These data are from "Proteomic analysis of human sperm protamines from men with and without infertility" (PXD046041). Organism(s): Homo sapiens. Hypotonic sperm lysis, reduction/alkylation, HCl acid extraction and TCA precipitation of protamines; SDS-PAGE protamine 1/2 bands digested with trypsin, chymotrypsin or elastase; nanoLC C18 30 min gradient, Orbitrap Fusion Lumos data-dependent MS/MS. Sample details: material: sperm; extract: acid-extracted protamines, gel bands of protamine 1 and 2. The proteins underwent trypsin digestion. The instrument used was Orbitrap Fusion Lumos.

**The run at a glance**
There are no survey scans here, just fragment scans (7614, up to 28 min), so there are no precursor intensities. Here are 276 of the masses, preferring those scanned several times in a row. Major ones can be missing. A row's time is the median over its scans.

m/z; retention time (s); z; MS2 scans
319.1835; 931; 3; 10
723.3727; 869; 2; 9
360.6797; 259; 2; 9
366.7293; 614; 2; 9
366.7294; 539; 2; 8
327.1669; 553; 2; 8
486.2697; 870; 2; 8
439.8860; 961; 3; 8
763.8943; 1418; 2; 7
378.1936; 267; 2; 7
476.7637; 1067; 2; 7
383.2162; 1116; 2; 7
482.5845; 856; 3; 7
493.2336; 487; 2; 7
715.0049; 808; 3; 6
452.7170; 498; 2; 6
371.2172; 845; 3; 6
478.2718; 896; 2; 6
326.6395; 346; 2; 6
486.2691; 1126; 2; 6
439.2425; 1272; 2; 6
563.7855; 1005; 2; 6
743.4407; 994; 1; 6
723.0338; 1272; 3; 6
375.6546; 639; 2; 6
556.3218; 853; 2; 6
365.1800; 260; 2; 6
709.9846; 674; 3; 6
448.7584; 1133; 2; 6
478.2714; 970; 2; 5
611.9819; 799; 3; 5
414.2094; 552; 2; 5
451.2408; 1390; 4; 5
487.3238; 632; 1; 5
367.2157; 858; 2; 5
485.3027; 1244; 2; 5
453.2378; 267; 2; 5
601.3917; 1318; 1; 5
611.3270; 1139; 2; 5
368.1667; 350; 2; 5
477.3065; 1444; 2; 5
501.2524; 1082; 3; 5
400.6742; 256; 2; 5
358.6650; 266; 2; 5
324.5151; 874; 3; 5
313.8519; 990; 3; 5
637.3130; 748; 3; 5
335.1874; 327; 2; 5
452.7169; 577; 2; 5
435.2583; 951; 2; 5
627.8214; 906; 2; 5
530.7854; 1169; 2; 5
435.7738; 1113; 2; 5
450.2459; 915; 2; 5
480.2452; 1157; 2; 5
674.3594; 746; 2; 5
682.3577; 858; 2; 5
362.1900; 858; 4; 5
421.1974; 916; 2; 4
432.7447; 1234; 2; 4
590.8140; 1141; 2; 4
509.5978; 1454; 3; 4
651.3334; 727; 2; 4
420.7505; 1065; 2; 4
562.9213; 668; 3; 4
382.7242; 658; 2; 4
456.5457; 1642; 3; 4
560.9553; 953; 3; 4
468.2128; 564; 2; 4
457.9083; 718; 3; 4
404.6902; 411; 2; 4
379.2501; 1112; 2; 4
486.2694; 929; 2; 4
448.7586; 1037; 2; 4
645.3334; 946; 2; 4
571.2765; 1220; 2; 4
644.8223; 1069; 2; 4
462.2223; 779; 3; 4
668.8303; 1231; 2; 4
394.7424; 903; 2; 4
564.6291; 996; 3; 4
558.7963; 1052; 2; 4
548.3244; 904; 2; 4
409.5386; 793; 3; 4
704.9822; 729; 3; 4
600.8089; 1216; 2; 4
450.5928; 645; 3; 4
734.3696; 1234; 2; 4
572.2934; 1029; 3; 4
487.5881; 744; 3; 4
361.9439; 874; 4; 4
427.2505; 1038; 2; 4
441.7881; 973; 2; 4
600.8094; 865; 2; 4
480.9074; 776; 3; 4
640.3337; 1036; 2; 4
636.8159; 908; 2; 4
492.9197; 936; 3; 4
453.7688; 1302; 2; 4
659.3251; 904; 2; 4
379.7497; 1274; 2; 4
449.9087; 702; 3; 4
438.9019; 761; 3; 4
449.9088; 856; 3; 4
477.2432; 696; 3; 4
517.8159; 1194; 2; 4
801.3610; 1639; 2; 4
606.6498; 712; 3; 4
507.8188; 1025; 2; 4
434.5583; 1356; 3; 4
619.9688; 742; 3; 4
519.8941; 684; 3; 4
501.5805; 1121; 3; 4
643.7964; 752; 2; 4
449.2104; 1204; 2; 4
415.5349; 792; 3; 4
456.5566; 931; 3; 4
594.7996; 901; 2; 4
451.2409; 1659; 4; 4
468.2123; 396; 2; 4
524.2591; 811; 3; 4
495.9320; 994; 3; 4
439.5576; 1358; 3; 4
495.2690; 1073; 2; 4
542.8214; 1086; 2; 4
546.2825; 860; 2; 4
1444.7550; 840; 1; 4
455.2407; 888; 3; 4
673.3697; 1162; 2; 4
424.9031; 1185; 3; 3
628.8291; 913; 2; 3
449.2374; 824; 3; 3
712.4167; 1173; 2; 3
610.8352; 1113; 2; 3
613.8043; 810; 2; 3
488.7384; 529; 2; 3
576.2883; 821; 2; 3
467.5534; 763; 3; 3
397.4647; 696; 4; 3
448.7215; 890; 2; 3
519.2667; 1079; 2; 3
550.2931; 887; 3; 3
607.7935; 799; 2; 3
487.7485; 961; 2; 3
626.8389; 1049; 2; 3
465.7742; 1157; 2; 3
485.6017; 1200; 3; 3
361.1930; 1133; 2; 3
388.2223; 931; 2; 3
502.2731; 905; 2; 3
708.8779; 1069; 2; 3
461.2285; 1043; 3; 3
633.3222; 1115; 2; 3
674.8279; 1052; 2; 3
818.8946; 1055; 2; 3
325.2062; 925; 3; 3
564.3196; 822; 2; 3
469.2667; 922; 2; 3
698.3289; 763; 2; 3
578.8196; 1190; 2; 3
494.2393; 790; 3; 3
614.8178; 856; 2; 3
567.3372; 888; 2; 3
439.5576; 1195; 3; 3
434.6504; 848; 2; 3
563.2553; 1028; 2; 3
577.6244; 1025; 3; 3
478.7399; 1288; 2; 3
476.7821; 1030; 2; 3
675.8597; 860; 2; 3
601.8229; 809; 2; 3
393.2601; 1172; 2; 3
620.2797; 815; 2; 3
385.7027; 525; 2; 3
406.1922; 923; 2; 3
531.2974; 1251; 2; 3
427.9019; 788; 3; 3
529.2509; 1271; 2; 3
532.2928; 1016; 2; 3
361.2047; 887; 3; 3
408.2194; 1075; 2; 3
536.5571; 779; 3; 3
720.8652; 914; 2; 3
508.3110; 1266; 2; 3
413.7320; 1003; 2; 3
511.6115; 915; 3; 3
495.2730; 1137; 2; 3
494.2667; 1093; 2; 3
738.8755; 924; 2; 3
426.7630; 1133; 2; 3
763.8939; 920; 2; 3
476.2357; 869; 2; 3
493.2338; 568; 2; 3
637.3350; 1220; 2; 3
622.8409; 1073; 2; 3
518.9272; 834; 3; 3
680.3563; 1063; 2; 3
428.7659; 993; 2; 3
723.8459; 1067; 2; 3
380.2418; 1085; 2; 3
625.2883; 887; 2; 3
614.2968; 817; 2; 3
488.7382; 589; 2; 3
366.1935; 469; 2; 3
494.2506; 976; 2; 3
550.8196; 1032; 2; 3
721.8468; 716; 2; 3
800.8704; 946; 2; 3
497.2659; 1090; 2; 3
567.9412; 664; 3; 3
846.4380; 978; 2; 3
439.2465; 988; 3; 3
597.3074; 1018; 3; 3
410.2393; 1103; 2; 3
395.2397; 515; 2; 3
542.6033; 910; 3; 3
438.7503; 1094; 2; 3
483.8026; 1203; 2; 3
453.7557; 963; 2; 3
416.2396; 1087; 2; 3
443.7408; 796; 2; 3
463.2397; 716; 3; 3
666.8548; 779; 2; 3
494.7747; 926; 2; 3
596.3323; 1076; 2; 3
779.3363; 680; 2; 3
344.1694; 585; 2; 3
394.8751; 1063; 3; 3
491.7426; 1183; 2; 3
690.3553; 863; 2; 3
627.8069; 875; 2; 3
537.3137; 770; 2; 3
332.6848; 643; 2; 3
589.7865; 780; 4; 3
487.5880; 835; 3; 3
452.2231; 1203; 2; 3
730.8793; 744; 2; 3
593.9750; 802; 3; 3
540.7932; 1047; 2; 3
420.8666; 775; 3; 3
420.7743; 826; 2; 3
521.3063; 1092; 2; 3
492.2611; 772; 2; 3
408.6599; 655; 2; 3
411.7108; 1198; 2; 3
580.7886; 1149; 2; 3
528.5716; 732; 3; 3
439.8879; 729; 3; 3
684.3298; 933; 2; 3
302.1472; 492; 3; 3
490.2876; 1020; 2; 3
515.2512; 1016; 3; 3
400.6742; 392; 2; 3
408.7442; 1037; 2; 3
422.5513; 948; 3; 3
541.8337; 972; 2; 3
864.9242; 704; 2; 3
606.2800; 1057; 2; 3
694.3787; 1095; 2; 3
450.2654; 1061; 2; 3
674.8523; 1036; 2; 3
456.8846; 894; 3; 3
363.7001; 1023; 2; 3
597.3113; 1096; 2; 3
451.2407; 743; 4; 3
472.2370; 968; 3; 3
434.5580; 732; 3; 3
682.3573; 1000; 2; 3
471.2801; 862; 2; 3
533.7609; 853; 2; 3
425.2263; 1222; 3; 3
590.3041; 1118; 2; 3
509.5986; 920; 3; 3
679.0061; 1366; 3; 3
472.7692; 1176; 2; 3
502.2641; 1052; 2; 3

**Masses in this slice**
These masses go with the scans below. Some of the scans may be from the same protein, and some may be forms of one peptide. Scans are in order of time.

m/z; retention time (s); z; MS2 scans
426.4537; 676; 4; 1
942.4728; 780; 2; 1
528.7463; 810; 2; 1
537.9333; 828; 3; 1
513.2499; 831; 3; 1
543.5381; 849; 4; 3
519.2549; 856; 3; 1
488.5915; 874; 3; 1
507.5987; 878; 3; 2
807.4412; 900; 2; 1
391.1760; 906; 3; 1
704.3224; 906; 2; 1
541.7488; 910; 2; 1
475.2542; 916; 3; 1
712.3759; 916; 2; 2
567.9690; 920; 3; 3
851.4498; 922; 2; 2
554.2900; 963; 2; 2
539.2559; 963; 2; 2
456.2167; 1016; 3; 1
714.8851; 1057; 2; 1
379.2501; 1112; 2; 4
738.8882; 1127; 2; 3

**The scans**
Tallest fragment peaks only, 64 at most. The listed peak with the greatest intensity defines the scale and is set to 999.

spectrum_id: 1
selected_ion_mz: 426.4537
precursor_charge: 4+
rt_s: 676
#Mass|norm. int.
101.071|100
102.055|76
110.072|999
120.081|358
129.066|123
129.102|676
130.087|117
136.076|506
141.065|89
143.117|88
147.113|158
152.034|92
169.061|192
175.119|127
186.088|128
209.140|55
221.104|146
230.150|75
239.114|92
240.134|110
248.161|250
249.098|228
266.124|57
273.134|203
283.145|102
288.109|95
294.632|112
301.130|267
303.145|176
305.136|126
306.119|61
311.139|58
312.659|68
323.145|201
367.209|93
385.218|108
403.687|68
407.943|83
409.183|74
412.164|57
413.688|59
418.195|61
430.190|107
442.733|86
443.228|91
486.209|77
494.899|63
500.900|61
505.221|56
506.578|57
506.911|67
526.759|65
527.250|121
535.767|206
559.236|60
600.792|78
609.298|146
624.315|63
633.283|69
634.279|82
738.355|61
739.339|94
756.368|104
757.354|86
Sequence: GQHYFGQ[Deamidated]KDQQHTK (medium, 80%); else GQHYFGQKDQ[Deamidated]QHTK (very low, 10%); else GQHYFGQKDQQ[Deamidated]HTK (very low, 5%)
The site of the modification is ambiguous.
Identified fragments, taking the likeliest candidate: 101.071 Q immonium | 110.072 H immonium | 120.081 F immonium | 129.102 y1-H2O | 130.087 y1-NH3 | 136.076 Y immonium | 147.113 y1 | 169.061 b2-NH3 | 186.088 b2 | 221.104 int HT-H2O | 230.150 y2-H2O | 239.114 int HT | 248.161 y2 | 266.124 int QH | 273.134 int HY-CO | 283.145 int YF-CO | 301.130 int HY | 305.136 b3-H2O | 306.119 b3-NH3 | 311.139 int YF | 312.659 y5-NH3++ | 323.145 b3 | 367.209 y3-H2O | 385.218 y3 | 442.733 y7++ | 486.209 b4 | 505.221 int HYFG | 506.578 y12+++ | 506.911 y12+++ M+1 | 526.759 y9-H2O++ | 527.250 y9-NH3++ | 535.767 y9++ | 600.792 y10-NH3++ | 609.298 y10++ | 624.315 y5-NH3 | 633.283 b5 | 738.355 y6-H2O | 739.339 y6-NH3 | 756.368 y6

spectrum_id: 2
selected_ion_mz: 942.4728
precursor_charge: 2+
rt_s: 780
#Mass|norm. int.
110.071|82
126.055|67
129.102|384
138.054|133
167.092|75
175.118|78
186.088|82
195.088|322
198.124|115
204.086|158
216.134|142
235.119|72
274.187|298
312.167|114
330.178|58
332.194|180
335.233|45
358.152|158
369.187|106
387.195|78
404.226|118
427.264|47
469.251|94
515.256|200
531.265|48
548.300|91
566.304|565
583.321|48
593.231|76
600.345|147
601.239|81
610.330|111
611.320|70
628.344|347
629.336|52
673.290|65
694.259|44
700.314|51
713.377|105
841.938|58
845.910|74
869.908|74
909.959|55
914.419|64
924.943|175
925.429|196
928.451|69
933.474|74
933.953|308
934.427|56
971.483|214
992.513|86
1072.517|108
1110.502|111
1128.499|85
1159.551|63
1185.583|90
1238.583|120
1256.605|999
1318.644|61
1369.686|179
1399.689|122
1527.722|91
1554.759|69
Sequence: GGSKGQLPSGSSQFPHGQK (high, 99%)
Identified fragments: 110.071 H immonium | 129.102 y1-H2O | 167.092 int HG-CO | 186.088 int GQ | 195.088 int HG | 198.124 int SK-H2O | 216.134 int SK | 235.119 int PH | 312.167 b4-H2O | 330.178 b4 | 332.194 y3 | 369.187 b5-H2O | 387.195 b5 | 427.264 int KGQL | 469.251 y4 | 515.256 b6 | 566.304 y5 | 600.345 a7 | 610.330 b7-H2O | 611.320 b7-NH3 | 628.344 b7 | 713.377 y6 | 841.938 y16++ | 928.451 y8 | 933.474 p-H2O++ | 933.953 p-NH3++ | 1072.517 y10 | 1159.551 y11 | 1238.583 y12-H2O | 1256.605 y12 | 1318.644 b14 | 1369.686 y13 | 1554.759 y15

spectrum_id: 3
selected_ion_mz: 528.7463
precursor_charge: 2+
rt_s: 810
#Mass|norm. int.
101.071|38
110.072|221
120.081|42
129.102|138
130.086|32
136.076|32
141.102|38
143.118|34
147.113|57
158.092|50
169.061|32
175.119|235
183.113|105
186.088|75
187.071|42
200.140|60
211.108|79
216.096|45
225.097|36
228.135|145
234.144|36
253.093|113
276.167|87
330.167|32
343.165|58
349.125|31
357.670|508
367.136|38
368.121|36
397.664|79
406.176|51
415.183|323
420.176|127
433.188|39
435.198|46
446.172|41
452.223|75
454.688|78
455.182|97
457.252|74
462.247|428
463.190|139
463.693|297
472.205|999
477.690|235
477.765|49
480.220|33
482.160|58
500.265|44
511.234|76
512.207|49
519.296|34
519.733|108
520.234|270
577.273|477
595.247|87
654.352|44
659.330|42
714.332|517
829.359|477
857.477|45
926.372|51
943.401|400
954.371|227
Sequence: INDHDWTR (high, 99%)
Identified fragments: 110.072 H immonium | 158.092 y1-NH3 | 175.119 y1 | 200.140 a2 | 211.108 b2-NH3 | 225.097 int DH-CO | 228.135 b2 | 253.093 int DH | 276.167 y2 | 343.165 b3 | 357.670 y5++ | 367.136 int NDH | 368.121 int DHD | 406.176 y6-H2O++ | 415.183 y6++ | 452.223 a4 | 462.247 y3 | 463.190 b4-NH3 | 463.693 y7-NH3++ | 472.205 y7++ | 480.220 b4 | 482.160 int NDHD | 520.234 p-NH3++ | 577.273 y4 | 595.247 b5 | 714.332 y5 | 829.359 y6 | 926.372 y7-NH3 | 943.401 y7

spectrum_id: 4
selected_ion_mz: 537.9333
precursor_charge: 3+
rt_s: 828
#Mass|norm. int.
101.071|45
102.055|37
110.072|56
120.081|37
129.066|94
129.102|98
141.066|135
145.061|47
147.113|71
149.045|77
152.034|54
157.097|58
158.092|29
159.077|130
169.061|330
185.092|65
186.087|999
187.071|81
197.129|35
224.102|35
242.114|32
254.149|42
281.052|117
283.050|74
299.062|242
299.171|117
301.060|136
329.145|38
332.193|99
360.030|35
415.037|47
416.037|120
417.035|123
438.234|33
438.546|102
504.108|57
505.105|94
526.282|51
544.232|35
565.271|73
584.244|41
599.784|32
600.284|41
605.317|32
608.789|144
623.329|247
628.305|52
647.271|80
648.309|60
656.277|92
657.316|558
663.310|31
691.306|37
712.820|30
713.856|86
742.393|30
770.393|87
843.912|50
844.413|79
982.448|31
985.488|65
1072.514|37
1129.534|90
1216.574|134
Sequence: GQLPSGSSQFPH[Carbamidomethyl]GQK (medium, 75%)
Identified fragments: 101.071 Q immonium | 110.072 H immonium | 120.081 F immonium | 129.102 y1-H2O | 145.061 int SG | 147.113 y1 | 157.097 int PS-CO | 158.092 a2 | 169.061 b2-NH3 | 185.092 int PS | 186.087 b2 | 224.102 int PSG-H2O | 242.114 int PSG | 299.171 b3 | 329.145 int PSGS | 332.193 y3 | 438.546 y12+++ | 544.232 int PSGSSQ | 565.271 y10++ | 599.784 y11-H2O++ | 600.284 y11-NH3++ | 608.789 y11++ | 623.329 y5 | 648.309 y12-H2O++ | 657.316 y12++ | 713.856 y13++ | 770.393 y6 | 985.488 y8 | 1072.514 y9 | 1129.534 y10 | 1216.574 y11

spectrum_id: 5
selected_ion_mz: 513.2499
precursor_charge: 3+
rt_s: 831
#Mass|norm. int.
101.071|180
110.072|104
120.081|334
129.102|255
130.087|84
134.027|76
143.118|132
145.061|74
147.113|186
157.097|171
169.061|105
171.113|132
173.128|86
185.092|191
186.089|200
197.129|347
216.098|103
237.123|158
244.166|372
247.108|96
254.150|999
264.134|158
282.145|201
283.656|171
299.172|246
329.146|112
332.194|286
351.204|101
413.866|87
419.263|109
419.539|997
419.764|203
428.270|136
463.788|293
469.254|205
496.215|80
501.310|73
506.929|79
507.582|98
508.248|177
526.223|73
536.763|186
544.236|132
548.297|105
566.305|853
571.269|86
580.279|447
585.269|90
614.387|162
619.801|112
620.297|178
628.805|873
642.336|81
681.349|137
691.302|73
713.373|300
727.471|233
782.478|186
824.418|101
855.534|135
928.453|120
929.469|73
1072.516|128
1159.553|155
Relative to scan 2, this peptide measures about 346.20 Da lighter. Recurring here: that scan's y3, y4, y5, y6, y10 and y11. Moved by the same mass: scan 2's b7 to 282.145 (b3 here).
Sequence: GQ[Ammonia-loss]LPSGSSQFPHGQK (low, 55%)
Identified fragments: 101.071 Q immonium | 110.072 H immonium | 120.081 F immonium | 129.102 y1-H2O | 130.087 y1-NH3 | 145.061 int SG | 147.113 y1 | 157.097 int PS-CO | 169.061 b2 | 185.092 int PS | 186.089 int GQ | 216.098 int SQ | 254.150 a3 | 264.134 b3-H2O | 282.145 b3 | 283.656 y5++ | 329.146 int PSGS | 332.194 y3 | 419.539 y12+++ | 469.254 y4 | 508.248 y9++ | 536.763 y10++ | 544.236 int PSGSSQ | 566.305 y5 | 571.269 y11-H2O++ | 580.279 y11++ | 619.801 y12-H2O++ | 620.297 y12-NH3++ | 628.805 y12++ | 713.373 y6 | 1072.516 y10 | 1159.553 y11

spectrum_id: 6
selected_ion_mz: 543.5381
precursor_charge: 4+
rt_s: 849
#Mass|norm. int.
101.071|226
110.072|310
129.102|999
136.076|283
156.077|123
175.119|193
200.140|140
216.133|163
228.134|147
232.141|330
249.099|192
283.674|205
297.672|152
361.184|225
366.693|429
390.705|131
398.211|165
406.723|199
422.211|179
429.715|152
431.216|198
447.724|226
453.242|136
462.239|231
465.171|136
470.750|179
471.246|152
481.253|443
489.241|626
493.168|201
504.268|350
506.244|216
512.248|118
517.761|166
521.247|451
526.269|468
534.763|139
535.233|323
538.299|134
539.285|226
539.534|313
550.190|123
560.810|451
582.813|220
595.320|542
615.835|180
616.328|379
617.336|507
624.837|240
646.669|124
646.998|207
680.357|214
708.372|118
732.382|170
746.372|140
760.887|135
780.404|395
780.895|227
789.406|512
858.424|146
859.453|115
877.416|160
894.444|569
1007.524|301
Sequence: SKQHLGGSQQLLNYKQEGR (high, 99%)
Identified fragments: 101.071 Q immonium | 110.072 H immonium | 136.076 Y immonium | 175.119 y1 | 200.140 int LN-CO | 216.133 b2 | 228.134 int LN | 232.141 y2 | 297.672 b5++ | 361.184 y3 | 390.705 y6++ | 398.211 b8++ | 447.724 y7++ | 462.239 b9++ | 481.253 b4 | 489.241 y4 | 504.268 y8++ | 517.761 b10-NH3++ | 526.269 b10++ | 539.285 p-NH3++++ | 539.534 p-NH3++++ M+1 | 560.810 y9++ | 582.813 b11++ | 615.835 y10-H2O++ | 616.328 y10-NH3++ | 617.336 y5 | 624.837 y10++ | 680.357 y11-NH3++ | 708.372 b7 | 732.382 y12++ | 760.887 y13++ | 780.404 y6 | 780.895 y14-NH3++ | 789.406 y14++ | 877.416 y7-NH3 | 894.444 y7 | 1007.524 y8

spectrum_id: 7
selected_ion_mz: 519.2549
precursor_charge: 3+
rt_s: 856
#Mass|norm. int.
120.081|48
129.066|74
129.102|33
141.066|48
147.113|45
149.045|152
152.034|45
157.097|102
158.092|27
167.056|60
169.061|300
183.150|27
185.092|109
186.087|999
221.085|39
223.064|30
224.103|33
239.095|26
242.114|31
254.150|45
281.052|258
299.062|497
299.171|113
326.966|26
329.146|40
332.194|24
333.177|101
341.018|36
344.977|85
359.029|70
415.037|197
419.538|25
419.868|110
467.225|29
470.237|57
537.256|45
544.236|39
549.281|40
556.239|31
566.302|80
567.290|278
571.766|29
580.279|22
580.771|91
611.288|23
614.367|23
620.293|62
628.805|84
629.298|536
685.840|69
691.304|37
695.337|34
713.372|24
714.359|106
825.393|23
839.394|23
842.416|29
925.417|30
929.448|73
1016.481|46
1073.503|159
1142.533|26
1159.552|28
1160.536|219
Sequence: GQLPSGSSQFPHGQ[Deamidated]K (fairly high, 95%)
Identified fragments: 120.081 F immonium | 129.102 y1-H2O | 147.113 y1 | 157.097 int PS-CO | 158.092 a2 | 169.061 b2-NH3 | 185.092 int PS | 186.087 b2 | 224.103 int PSG-H2O | 242.114 int PSG | 299.171 b3 | 329.146 int PSGS | 333.177 y3 | 419.868 y12+++ | 470.237 y4 | 537.256 y10++ | 544.236 int PSGSSQ | 567.290 y5 | 571.766 y11-H2O++ | 580.771 y11++ | 620.293 y12-H2O++ | 629.298 y12++ | 685.840 y13++ | 714.359 y6 | 825.393 y7-NH3 | 929.448 y8 | 1016.481 y9 | 1073.503 y10 | 1142.533 y11-H2O | 1160.536 y11

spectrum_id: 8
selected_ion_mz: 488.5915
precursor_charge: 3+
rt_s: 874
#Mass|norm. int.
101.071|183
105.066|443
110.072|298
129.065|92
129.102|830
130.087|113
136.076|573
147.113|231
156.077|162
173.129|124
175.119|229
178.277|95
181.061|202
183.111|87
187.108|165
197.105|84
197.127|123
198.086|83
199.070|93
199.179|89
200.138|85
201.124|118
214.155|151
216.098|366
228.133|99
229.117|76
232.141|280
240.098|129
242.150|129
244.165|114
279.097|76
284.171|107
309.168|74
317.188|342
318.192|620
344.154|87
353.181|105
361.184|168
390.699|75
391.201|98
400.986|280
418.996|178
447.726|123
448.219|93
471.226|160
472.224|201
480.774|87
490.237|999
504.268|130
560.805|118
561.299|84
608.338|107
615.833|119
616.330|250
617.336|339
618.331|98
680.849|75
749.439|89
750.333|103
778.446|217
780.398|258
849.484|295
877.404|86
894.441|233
Compared with scan 6, the neutral mass is about 707.37 Da lighter. The peaks in common include that scan's y3, y5, y6, y6++, y7, y7++, y8++ and y9++.
Sequence: SQQLLNYKQEGR (high, 99%)
Identified fragments: 101.071 Q immonium | 136.076 Y immonium | 175.119 y1 | 198.086 b2-H2O | 199.070 b2-NH3 | 216.098 b2 | 232.141 y2 | 309.168 y5++ | 344.154 b3 | 361.184 y3 | 390.699 y6++ | 447.726 y7++ | 471.226 y4-H2O | 472.224 y4-NH3 | 504.268 y8++ | 560.805 y9++ | 615.833 y10-H2O++ | 616.330 y10-NH3++ | 617.336 y5 | 780.398 y6 | 877.404 y7-NH3 | 894.441 y7

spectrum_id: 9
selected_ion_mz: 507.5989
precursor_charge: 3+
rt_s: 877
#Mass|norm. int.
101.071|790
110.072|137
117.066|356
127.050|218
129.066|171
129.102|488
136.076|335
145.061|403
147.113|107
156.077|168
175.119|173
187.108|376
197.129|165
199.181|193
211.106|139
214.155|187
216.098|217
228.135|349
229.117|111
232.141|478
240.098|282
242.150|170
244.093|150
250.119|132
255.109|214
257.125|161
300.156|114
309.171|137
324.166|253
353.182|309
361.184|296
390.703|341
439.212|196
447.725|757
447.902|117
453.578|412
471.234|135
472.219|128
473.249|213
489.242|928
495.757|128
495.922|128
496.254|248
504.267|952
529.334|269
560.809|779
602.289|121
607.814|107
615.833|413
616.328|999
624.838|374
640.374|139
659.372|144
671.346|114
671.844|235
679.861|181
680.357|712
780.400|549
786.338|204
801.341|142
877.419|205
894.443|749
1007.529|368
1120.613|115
Compared with scan 8, the neutral mass is about 57.02 Da heavier. The peaks in common include scan 8's y3, y5++, y6, y6++, y7, y7++, y8++ and y9++.
Sequence: GSQQLLNYKQEGR (high, 99%)
Identified fragments: 101.071 Q immonium | 117.066 a2 | 127.050 b2-H2O | 136.076 Y immonium | 145.061 b2 | 175.119 y1 | 214.155 int QL-CO | 216.098 int SQ | 228.135 int LN | 232.141 y2 | 242.150 int QL | 255.109 b3-H2O | 257.125 int QQ | 309.171 y5++ | 361.184 y3 | 390.703 y6++ | 439.212 y7-NH3++ | 447.725 y7++ | 471.234 y4-H2O | 472.219 y4-NH3 | 489.242 y4 | 495.757 y8-NH3++ | 496.254 b5-H2O | 504.267 y8++ | 560.809 y9++ | 615.833 y10-H2O++ | 616.328 y10-NH3++ | 624.838 y10++ | 679.861 y11-H2O++ | 680.357 y11-NH3++ | 780.400 y6 | 877.419 y7-NH3 | 894.443 y7 | 1007.529 y8 | 1120.613 y9

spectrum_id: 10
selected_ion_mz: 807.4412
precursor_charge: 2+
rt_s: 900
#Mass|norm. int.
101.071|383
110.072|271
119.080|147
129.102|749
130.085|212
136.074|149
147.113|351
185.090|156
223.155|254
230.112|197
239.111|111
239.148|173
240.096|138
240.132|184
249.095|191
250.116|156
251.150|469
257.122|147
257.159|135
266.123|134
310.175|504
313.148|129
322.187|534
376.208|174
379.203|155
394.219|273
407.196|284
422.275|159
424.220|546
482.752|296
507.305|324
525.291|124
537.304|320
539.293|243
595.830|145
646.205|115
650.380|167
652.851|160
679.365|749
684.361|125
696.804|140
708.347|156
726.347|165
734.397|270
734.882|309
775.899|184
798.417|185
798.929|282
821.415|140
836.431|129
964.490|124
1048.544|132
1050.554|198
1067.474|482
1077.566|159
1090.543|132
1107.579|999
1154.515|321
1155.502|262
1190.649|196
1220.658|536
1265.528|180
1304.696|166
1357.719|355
Sequence: KQHLGGSQQLLNYK (high, 99%)
Identified fragments: 101.071 Q immonium | 110.072 H immonium | 129.102 y1-H2O | 130.085 y1-NH3 | 136.074 Y immonium | 147.113 y1 | 223.155 int HL-CO | 239.148 b2-H2O | 240.132 b2-NH3 | 251.150 int HL | 257.122 int QQ | 257.159 b2 | 266.123 int QH | 310.175 y2 | 376.208 b3-H2O | 394.219 b3 | 407.196 y3-NH3 | 424.220 y3 | 482.752 b9++ | 507.305 b4 | 537.304 y4 | 539.293 b10++ | 595.830 b11++ | 650.380 y5 | 652.851 b12++ | 679.365 y12++ | 734.397 b13++ | 734.882 y13-NH3++ | 798.929 p-NH3++ | 836.431 b8 | 964.490 b9 | 1050.554 y9 | 1077.566 b10 | 1090.543 y10-NH3 | 1107.579 y10 | 1190.649 b11 | 1220.658 y11 | 1304.696 b12 | 1357.719 y12

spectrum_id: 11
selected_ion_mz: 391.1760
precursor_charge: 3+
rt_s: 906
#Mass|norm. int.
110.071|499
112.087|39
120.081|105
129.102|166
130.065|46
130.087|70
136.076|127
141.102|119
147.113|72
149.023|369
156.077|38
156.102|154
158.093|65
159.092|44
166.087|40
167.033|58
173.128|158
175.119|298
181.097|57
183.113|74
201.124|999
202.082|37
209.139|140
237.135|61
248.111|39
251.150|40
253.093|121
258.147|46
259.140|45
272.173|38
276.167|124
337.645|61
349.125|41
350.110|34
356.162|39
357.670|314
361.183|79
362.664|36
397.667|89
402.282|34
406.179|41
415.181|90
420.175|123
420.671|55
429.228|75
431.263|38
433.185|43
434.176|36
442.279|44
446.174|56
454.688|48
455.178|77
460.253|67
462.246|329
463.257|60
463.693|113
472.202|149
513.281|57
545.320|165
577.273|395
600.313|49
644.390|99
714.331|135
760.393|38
Against scan 3, this peptide measures about 115.03 Da heavier. The peaks in common include scan 3's y1, y2, y3, y4, y5, y5++, y6++ and y7++.
Sequence: DINDHDWTR (high, 99%)
Identified fragments: 110.071 H immonium | 112.087 R-NH3 immonium | 158.093 y1-NH3 | 159.092 W immonium | 175.119 y1 | 201.124 a2 | 253.093 int DH | 259.140 y2-NH3 | 276.167 y2 | 357.670 y5++ | 406.179 y6-H2O++ | 415.181 y6++ | 462.246 y3 | 463.693 y7-NH3++ | 472.202 y7++ | 577.273 y4 | 714.331 y5

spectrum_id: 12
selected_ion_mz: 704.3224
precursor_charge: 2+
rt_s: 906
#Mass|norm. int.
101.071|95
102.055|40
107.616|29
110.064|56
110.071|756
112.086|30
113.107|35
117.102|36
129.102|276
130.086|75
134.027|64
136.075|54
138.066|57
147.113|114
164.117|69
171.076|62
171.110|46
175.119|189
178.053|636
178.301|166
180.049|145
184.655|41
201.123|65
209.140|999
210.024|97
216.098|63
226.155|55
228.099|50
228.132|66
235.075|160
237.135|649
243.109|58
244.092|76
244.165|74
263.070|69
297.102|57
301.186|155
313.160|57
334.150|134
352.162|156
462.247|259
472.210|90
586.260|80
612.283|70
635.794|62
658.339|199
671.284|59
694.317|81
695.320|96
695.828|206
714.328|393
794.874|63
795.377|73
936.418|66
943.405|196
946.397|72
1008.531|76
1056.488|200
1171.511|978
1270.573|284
Relative to scan 11, the neutral mass is about 236.12 Da heavier. Shared peaks include that scan's y1, y3, y5 and y7++.
Sequence: HVDINDHDWTR (high, 99%)
Identified fragments: 110.071 H immonium | 112.086 R-NH3 immonium | 175.119 y1 | 209.140 a2 | 228.132 int IN | 237.135 b2 | 334.150 b3-H2O | 352.162 b3 | 462.247 y3 | 472.210 y7++ | 586.260 y9++ | 635.794 y10++ | 694.317 b6 | 695.320 p-H2O++ | 714.328 y5 | 943.405 y7 | 946.397 b8 | 1056.488 y8 | 1171.511 y9 | 1270.573 y10

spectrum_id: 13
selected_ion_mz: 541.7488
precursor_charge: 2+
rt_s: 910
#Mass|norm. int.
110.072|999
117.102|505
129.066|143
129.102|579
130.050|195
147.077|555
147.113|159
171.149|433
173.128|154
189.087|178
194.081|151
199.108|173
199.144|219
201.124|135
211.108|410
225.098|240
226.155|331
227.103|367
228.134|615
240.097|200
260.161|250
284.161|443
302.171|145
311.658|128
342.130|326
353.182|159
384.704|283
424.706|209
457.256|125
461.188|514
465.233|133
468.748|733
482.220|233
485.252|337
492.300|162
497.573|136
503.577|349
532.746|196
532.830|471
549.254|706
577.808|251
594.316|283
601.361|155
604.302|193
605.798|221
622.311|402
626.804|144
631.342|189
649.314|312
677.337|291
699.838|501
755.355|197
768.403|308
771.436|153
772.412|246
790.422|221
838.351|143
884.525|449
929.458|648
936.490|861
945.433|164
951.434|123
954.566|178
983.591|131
Sequence: HSLFHPEDT (high, 98%)
Identified fragments: 110.072 H immonium | 225.098 b2 | 311.658 b5++ | 424.706 b7++ | 457.256 a4 | 461.188 y4 | 482.220 b8++ | 485.252 b4 | 532.746 p-H2O++ | 594.316 a5 | 604.302 b5-H2O | 622.311 b5 | 945.433 y8

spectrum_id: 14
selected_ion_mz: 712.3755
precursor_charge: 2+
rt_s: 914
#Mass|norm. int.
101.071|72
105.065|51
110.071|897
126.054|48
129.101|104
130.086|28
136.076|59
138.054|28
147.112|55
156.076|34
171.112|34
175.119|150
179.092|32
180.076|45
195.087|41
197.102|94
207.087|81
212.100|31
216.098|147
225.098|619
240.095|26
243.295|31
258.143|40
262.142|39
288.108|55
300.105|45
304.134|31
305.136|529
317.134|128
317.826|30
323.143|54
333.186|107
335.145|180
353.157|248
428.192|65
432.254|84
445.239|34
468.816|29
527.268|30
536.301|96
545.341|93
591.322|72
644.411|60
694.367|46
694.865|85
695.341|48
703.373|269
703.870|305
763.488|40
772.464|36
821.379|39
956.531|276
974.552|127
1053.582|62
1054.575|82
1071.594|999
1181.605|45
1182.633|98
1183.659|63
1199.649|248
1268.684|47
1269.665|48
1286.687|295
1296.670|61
Sequence: HSQPW[Oxidation]QVLVASR (medium, 75%)
Identified fragments: 101.071 Q immonium | 110.071 H immonium | 171.112 int VA | 175.119 y1 | 197.102 a2 | 207.087 b2-H2O | 216.098 int SQ | 225.098 b2 | 258.143 int VAS | 333.186 y3 | 335.145 b3-H2O | 353.157 b3 | 428.192 int QPW[Oxidation] | 432.254 y4 | 536.301 y9++ | 545.341 y5 | 591.322 y10-H2O++ | 644.411 y6 | 703.373 p-H2O++ | 703.870 p-NH3++ | 772.464 y7 | 956.531 y8-H2O | 1053.582 y9-H2O | 1054.575 y9-NH3 | 1071.594 y9 | 1182.633 y10-NH3 | 1199.649 y10 | 1268.684 y11-H2O | 1269.665 y11-NH3 | 1286.687 y11

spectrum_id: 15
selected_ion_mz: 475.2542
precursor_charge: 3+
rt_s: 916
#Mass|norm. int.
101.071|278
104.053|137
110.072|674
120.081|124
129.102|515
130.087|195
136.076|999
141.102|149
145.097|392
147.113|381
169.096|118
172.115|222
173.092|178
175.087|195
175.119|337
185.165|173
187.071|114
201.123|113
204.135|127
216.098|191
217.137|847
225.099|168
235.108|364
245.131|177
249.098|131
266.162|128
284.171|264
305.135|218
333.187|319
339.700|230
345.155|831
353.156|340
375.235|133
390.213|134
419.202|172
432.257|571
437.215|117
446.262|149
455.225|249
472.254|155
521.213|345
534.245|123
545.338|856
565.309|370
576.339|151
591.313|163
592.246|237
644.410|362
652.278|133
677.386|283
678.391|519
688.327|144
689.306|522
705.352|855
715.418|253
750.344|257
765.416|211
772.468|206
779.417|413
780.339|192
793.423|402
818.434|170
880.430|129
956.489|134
Sequence: HSQPW[Oxidation]QVLVASR (medium, 70%)
Identified fragments: 101.071 Q immonium | 110.072 H immonium | 175.119 y1 | 225.099 b2 | 333.187 y3 | 353.156 b3 | 432.257 y4 | 545.338 y5 | 644.410 y6 | 652.278 b5 | 772.468 y7 | 780.339 b6

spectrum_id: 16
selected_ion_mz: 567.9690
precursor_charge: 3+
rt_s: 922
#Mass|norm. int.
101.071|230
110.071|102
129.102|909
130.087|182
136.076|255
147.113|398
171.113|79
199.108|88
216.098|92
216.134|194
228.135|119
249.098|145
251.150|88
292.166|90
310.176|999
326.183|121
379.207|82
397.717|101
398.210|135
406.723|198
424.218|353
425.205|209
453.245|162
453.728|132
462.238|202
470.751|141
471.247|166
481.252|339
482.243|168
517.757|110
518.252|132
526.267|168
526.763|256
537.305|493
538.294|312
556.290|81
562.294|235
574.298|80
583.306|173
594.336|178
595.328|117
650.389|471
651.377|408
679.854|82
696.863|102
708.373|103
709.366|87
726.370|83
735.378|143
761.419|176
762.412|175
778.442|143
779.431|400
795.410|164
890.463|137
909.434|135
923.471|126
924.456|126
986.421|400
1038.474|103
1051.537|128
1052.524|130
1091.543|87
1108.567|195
Relative to scan 10, the neutral mass is about 88.02 Da heavier. Recurring here: scan 10's y1, y2, y3, y4 and y5. Shifted by that mass, divided by the ion's charge: that scan's b9 to 1052.524 (b10 here), b9++ to 526.763 (b10++ here), b10++ to 583.306 (b11++ here), b12++ to 696.863 (b13++ here).
Sequence: SKQHLGGSQQ[Deamidated]LLNYK (fairly high, 95%)
Identified fragments: 101.071 Q immonium | 110.071 H immonium | 129.102 y1-H2O | 130.087 y1-NH3 | 136.076 Y immonium | 147.113 y1 | 171.113 int LG | 199.108 b2-NH3 | 216.098 int SQ | 216.134 b2 | 228.135 int LN | 251.150 int HL | 292.166 y2-H2O | 310.176 y2 | 326.183 b6++ | 379.207 int QHL | 398.210 b8++ | 424.218 y3 | 453.728 b9-NH3++ | 462.238 b9++ | 481.252 b4 | 517.757 b10-H2O++ | 518.252 b10-NH3++ | 526.267 y9++ | 526.763 b10++ | 537.305 y4 | 562.294 p-NH3+++ | 574.298 b11-H2O++ | 583.306 b11++ | 594.336 b5 | 650.389 y5 | 679.854 y12++ | 696.863 b13++ | 708.373 b7 | 735.378 y13-NH3++ | 762.412 y6-NH3 | 779.431 y6 | 795.410 b8 | 890.463 y7-NH3 | 923.471 b9 | 1051.537 y9 | 1052.524 b10 | 1091.543 y10-NH3 | 1108.567 y10

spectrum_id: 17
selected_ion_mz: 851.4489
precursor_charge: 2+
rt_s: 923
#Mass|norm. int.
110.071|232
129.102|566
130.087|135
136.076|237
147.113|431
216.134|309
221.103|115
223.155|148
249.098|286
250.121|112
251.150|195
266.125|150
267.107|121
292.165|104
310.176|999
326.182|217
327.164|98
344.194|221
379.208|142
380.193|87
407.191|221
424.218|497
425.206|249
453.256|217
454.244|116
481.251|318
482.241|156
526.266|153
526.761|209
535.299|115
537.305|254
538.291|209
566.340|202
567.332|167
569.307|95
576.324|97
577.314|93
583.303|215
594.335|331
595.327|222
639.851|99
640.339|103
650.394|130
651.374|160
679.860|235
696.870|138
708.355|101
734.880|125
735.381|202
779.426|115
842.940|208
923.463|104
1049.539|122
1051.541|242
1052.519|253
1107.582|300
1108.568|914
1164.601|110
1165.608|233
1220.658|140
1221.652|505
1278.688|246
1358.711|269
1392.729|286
Same neutral mass as scan 16, in a different charge state and at about the same time. Shared peaks include scan 16's y3, y4, y5, y6, y9, y9++, y10 and y12++.
Sequence: SKQHLGGSQQ[Deamidated]LLNYK (fairly high, 95%)
Identified fragments: 110.071 H immonium | 129.102 y1-H2O | 130.087 y1-NH3 | 136.076 Y immonium | 147.113 y1 | 216.134 b2 | 223.155 int HL-CO | 251.150 int HL | 266.125 int QH | 292.165 y2-H2O | 310.176 y2 | 326.182 b3-H2O | 327.164 b3-NH3 | 344.194 b3 | 379.208 int QHL | 407.191 y3-NH3 | 424.218 y3 | 453.256 a4 | 454.244 y7++ | 481.251 b4 | 526.266 y9++ | 526.761 b10++ | 537.305 y4 | 566.340 a5 | 576.324 b5-H2O | 577.314 b5-NH3 | 583.303 b11++ | 594.335 b5 | 639.851 b12++ | 650.394 y5 | 679.860 y12++ | 696.870 b13++ | 734.880 y13-H2O++ | 735.381 y13-NH3++ | 779.426 y6 | 842.940 p-NH3++ | 923.463 b9 | 1051.541 y9 | 1052.519 b10 | 1108.568 y10 | 1165.608 b11 | 1221.652 y11 | 1278.688 b12 | 1358.711 y12 | 1392.729 b13

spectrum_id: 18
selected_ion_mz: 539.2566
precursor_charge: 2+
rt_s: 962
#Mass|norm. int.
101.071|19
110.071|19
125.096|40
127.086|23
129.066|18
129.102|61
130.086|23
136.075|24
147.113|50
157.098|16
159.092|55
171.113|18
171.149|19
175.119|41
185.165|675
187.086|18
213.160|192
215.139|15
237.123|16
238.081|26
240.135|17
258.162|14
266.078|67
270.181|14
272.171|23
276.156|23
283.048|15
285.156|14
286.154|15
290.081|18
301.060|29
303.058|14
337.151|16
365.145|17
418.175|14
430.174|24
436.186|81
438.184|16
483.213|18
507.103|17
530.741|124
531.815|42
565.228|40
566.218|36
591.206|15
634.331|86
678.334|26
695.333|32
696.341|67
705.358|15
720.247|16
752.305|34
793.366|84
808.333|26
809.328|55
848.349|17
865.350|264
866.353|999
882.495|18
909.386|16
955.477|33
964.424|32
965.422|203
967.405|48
Sequence: IVGGWEC[Carbamidomethyl]EK (high, 99%)
Identified fragments: 129.102 y1-H2O | 130.086 y1-NH3 | 147.113 y1 | 159.092 W immonium | 185.165 a2 | 213.160 b2 | 270.181 b3 | 276.156 y2 | 418.175 y3-H2O | 430.174 int GGWE | 436.186 y3 | 530.741 p-NH3++ | 565.228 y4 | 808.333 y6 | 865.350 y7 | 964.424 y8

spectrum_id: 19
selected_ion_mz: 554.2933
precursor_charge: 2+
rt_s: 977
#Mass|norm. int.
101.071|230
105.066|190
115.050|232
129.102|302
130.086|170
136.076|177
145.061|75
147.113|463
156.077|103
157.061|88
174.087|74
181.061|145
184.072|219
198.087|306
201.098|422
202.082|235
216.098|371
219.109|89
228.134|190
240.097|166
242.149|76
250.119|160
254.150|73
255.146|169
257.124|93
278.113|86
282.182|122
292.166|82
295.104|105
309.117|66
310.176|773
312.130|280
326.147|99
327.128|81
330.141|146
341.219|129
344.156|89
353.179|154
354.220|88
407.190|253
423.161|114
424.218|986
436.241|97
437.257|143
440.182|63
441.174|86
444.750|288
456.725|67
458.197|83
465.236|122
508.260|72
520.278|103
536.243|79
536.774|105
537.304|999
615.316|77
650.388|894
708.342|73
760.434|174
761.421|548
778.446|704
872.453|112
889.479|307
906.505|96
Relative to scan 10, the neutral mass is about 506.30 Da lighter. The peaks in common include scan 10's y1, y2, y3, y4 and y5. Moved by the same mass: scan 10's b8 to 330.141 (b4 here), b9 to 458.197 (b5 here).
Sequence: GGSQQLLNYK (high, 99%)
Identified fragments: 101.071 Q immonium | 115.050 b2 | 129.102 y1-H2O | 130.086 y1-NH3 | 136.076 Y immonium | 145.061 int GS | 147.113 y1 | 174.087 a3 | 184.072 b3-H2O | 198.087 int SQ-H2O | 202.082 b3 | 216.098 int SQ | 228.134 int LN | 242.149 int QL | 250.119 int NY-CO | 257.124 int QQ | 278.113 int NY | 292.166 y2-H2O | 310.176 y2 | 312.130 b4-H2O | 326.147 int SQQ-H2O | 330.141 b4 | 341.219 int LLN | 344.156 int SQQ | 407.190 y3-NH3 | 424.218 y3 | 441.174 b5-NH3 | 458.197 b5 | 520.278 y4-NH3 | 537.304 y4 | 650.388 y5 | 761.421 y6-NH3 | 778.446 y6 | 889.479 y7-NH3 | 906.505 y7

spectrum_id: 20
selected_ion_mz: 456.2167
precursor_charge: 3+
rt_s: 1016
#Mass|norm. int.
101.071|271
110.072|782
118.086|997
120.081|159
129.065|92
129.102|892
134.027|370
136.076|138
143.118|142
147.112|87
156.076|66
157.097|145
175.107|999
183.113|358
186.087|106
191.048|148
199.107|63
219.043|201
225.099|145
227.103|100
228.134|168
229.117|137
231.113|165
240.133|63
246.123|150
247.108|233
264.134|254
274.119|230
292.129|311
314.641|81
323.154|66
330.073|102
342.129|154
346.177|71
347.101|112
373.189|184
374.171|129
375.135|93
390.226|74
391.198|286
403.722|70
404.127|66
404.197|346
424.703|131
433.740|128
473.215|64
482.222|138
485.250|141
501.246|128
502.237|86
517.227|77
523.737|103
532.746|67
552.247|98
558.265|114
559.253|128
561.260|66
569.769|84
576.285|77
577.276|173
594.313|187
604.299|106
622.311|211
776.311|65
Compared with scan 13, the neutral mass is about 284.15 Da heavier. Shared peaks include scan 13's b2, b4, b5, b7++ and b8++.
Sequence: HSLFHPEDTGQV (high, 99%)
Identified fragments: 101.071 Q immonium | 110.072 H immonium | 118.086 y1 | 120.081 F immonium | 225.099 b2 | 228.134 y2-H2O | 229.117 y2-NH3 | 342.129 int PED | 424.703 b7++ | 473.215 b8-H2O++ | 482.222 b8++ | 485.250 b4 | 523.737 b9-H2O++ | 532.746 b9++ | 552.247 b10-H2O++ | 561.260 b10++ | 594.313 a5 | 604.299 b5-H2O | 622.311 b5

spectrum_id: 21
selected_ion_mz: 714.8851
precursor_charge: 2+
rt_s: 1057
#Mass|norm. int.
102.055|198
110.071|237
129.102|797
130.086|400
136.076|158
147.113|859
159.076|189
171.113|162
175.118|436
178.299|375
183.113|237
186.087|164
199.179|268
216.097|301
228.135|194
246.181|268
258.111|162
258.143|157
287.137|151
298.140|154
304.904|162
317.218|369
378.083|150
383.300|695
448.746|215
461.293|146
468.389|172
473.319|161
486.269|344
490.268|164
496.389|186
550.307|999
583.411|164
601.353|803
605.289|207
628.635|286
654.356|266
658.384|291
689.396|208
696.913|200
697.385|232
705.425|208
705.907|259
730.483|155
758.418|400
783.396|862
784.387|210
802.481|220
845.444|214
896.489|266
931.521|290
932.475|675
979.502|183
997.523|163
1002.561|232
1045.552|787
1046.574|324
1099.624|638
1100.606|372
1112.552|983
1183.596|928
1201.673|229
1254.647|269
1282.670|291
Sequence: RLSEPAELTDAVK (high, 99%)
Identified fragments: 102.055 E immonium | 129.102 y1-H2O | 130.086 y1-NH3 | 147.113 y1 | 246.181 y2 | 298.140 int EPA | 317.218 y3 | 448.746 b8++ | 486.269 b4 | 490.268 b9-H2O++ | 654.356 b6 | 783.396 b7 | 896.489 b8 | 997.523 b9 | 1112.552 b10 | 1183.596 b11 | 1254.647 y12-H2O | 1282.670 b12

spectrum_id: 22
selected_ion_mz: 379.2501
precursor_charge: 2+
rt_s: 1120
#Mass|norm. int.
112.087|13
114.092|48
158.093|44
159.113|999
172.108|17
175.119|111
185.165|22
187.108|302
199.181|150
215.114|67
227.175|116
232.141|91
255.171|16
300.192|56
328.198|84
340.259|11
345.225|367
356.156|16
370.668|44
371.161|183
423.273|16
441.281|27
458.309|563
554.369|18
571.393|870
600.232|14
Sequence: SVILLGR (high, 99%)
Identified fragments: 112.087 R-NH3 immonium | 158.093 y1-NH3 | 159.113 a2 | 175.119 y1 | 187.108 b2 | 199.181 int IL-CO | 215.114 y2-NH3 | 227.175 int IL | 232.141 y2 | 300.192 b3 | 328.198 y3-NH3 | 340.259 int ILL | 345.225 y3 | 441.281 y4-NH3 | 458.309 y4 | 554.369 y5-NH3 | 571.393 y5

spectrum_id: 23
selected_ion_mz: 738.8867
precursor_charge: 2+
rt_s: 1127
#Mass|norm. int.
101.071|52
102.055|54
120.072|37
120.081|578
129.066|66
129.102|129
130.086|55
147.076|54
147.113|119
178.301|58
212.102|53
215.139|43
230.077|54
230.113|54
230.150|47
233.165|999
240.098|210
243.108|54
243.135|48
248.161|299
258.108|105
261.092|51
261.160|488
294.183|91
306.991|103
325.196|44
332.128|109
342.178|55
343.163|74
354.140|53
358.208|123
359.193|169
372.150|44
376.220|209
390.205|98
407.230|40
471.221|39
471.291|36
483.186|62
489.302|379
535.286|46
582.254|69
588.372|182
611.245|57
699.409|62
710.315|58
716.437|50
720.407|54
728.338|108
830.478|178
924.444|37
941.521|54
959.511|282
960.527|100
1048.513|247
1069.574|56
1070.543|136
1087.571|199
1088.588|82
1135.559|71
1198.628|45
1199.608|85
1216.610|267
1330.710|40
Sequence: FLEQQ[Deamidated]NQVLQTK (high, 98%)
Identified fragments: 101.071 Q immonium | 102.055 E immonium | 120.081 F immonium | 129.102 y1-H2O | 130.086 y1-NH3 | 147.113 y1 | 212.102 int QT-H2O | 215.139 int LE-CO | 230.113 int QT | 230.150 y2-H2O | 233.165 a2 | 240.098 int EQ-H2O | 243.108 int NQ | 243.135 int LE | 248.161 y2 | 258.108 int EQ | 261.160 b2 | 342.178 int NQV | 358.208 y3-H2O | 359.193 y3-NH3 | 372.150 int QQ[Deamidated]N | 376.220 y3 | 390.205 b3 | 407.230 y7-NH3++ | 471.221 int Q[Deamidated]NQV | 471.291 y4-H2O | 489.302 y4 | 535.286 y9-H2O++ | 588.372 y5 | 699.409 y6-NH3 | 716.437 y6 | 830.478 y7 | 941.521 y8-H2O | 959.511 y8 | 1069.574 y9-H2O | 1070.543 y9-NH3 | 1087.571 y9 | 1198.628 y10-H2O | 1199.608 y10-NH3 | 1216.610 y10

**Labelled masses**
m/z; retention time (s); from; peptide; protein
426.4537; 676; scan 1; GQHYFGQ[Deamidated]KDQQHTK (site uncertain); SEMG2
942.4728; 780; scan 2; GGSKGQLPSGSSQFPHGQK; SEMG2
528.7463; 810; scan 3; INDHDWTR; SEMG2
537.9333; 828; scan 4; GQLPSGSSQFPH[Carbamidomethyl]GQK (uncertain); SEMG2, if the peptide is right
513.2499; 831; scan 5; GQ[Ammonia-loss]LPSGSSQFPHGQK (uncertain); SEMG2, if the peptide is right
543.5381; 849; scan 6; SKQHLGGSQQLLNYKQEGR; SEMG2
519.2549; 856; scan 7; GQLPSGSSQFPHGQ[Deamidated]K; SEMG2
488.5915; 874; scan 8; SQQLLNYKQEGR; SEMG2
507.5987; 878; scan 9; GSQQLLNYKQEGR; SEMG2
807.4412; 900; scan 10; KQHLGGSQQLLNYK; SEMG2
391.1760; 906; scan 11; DINDHDWTR; SEMG2
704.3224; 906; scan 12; HVDINDHDWTR; SEMG2
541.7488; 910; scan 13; HSLFHPEDT; KLK3
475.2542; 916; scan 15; HSQPW[Oxidation]QVLVASR (uncertain); KLK3, if the peptide is right
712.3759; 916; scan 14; HSQPW[Oxidation]QVLVASR (uncertain); KLK3, if the peptide is right
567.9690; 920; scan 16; SKQHLGGSQQ[Deamidated]LLNYK; SEMG2
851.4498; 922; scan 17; SKQHLGGSQQ[Deamidated]LLNYK; SEMG2
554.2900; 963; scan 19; GGSQQLLNYK; SEMG2
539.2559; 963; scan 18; IVGGWEC[Carbamidomethyl]EK; KLK3 (or a close relative)
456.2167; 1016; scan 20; HSLFHPEDTGQV; KLK3
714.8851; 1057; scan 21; RLSEPAELTDAVK; KLK3
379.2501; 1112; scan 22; SVILLGR; KLK3
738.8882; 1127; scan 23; FLEQQ[Deamidated]NQVLQTK; KRT1 (or a close relative), a contaminant

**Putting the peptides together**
- Scans 1, 2, 3, 6, 7, 8, 9, 10, 11, 12, 16, 17 and 19: 12 peptides of Semenogelin-2 (SEMG2, Q02383). These scans cover residues 26-58, 70-80 and 96-114 of its 582 residues. Scans 4 and 5 may belong here too.
- Scans 13, 18, 20, 21 and 22: 5 peptides of Prostate-specific antigen (KLK3, P07288). These scans cover residues 25-33, 71-89 and 125-137 of its 261 residues. 1 of the peptides could also come from a close relative. Scans 14 and 15 may belong here too.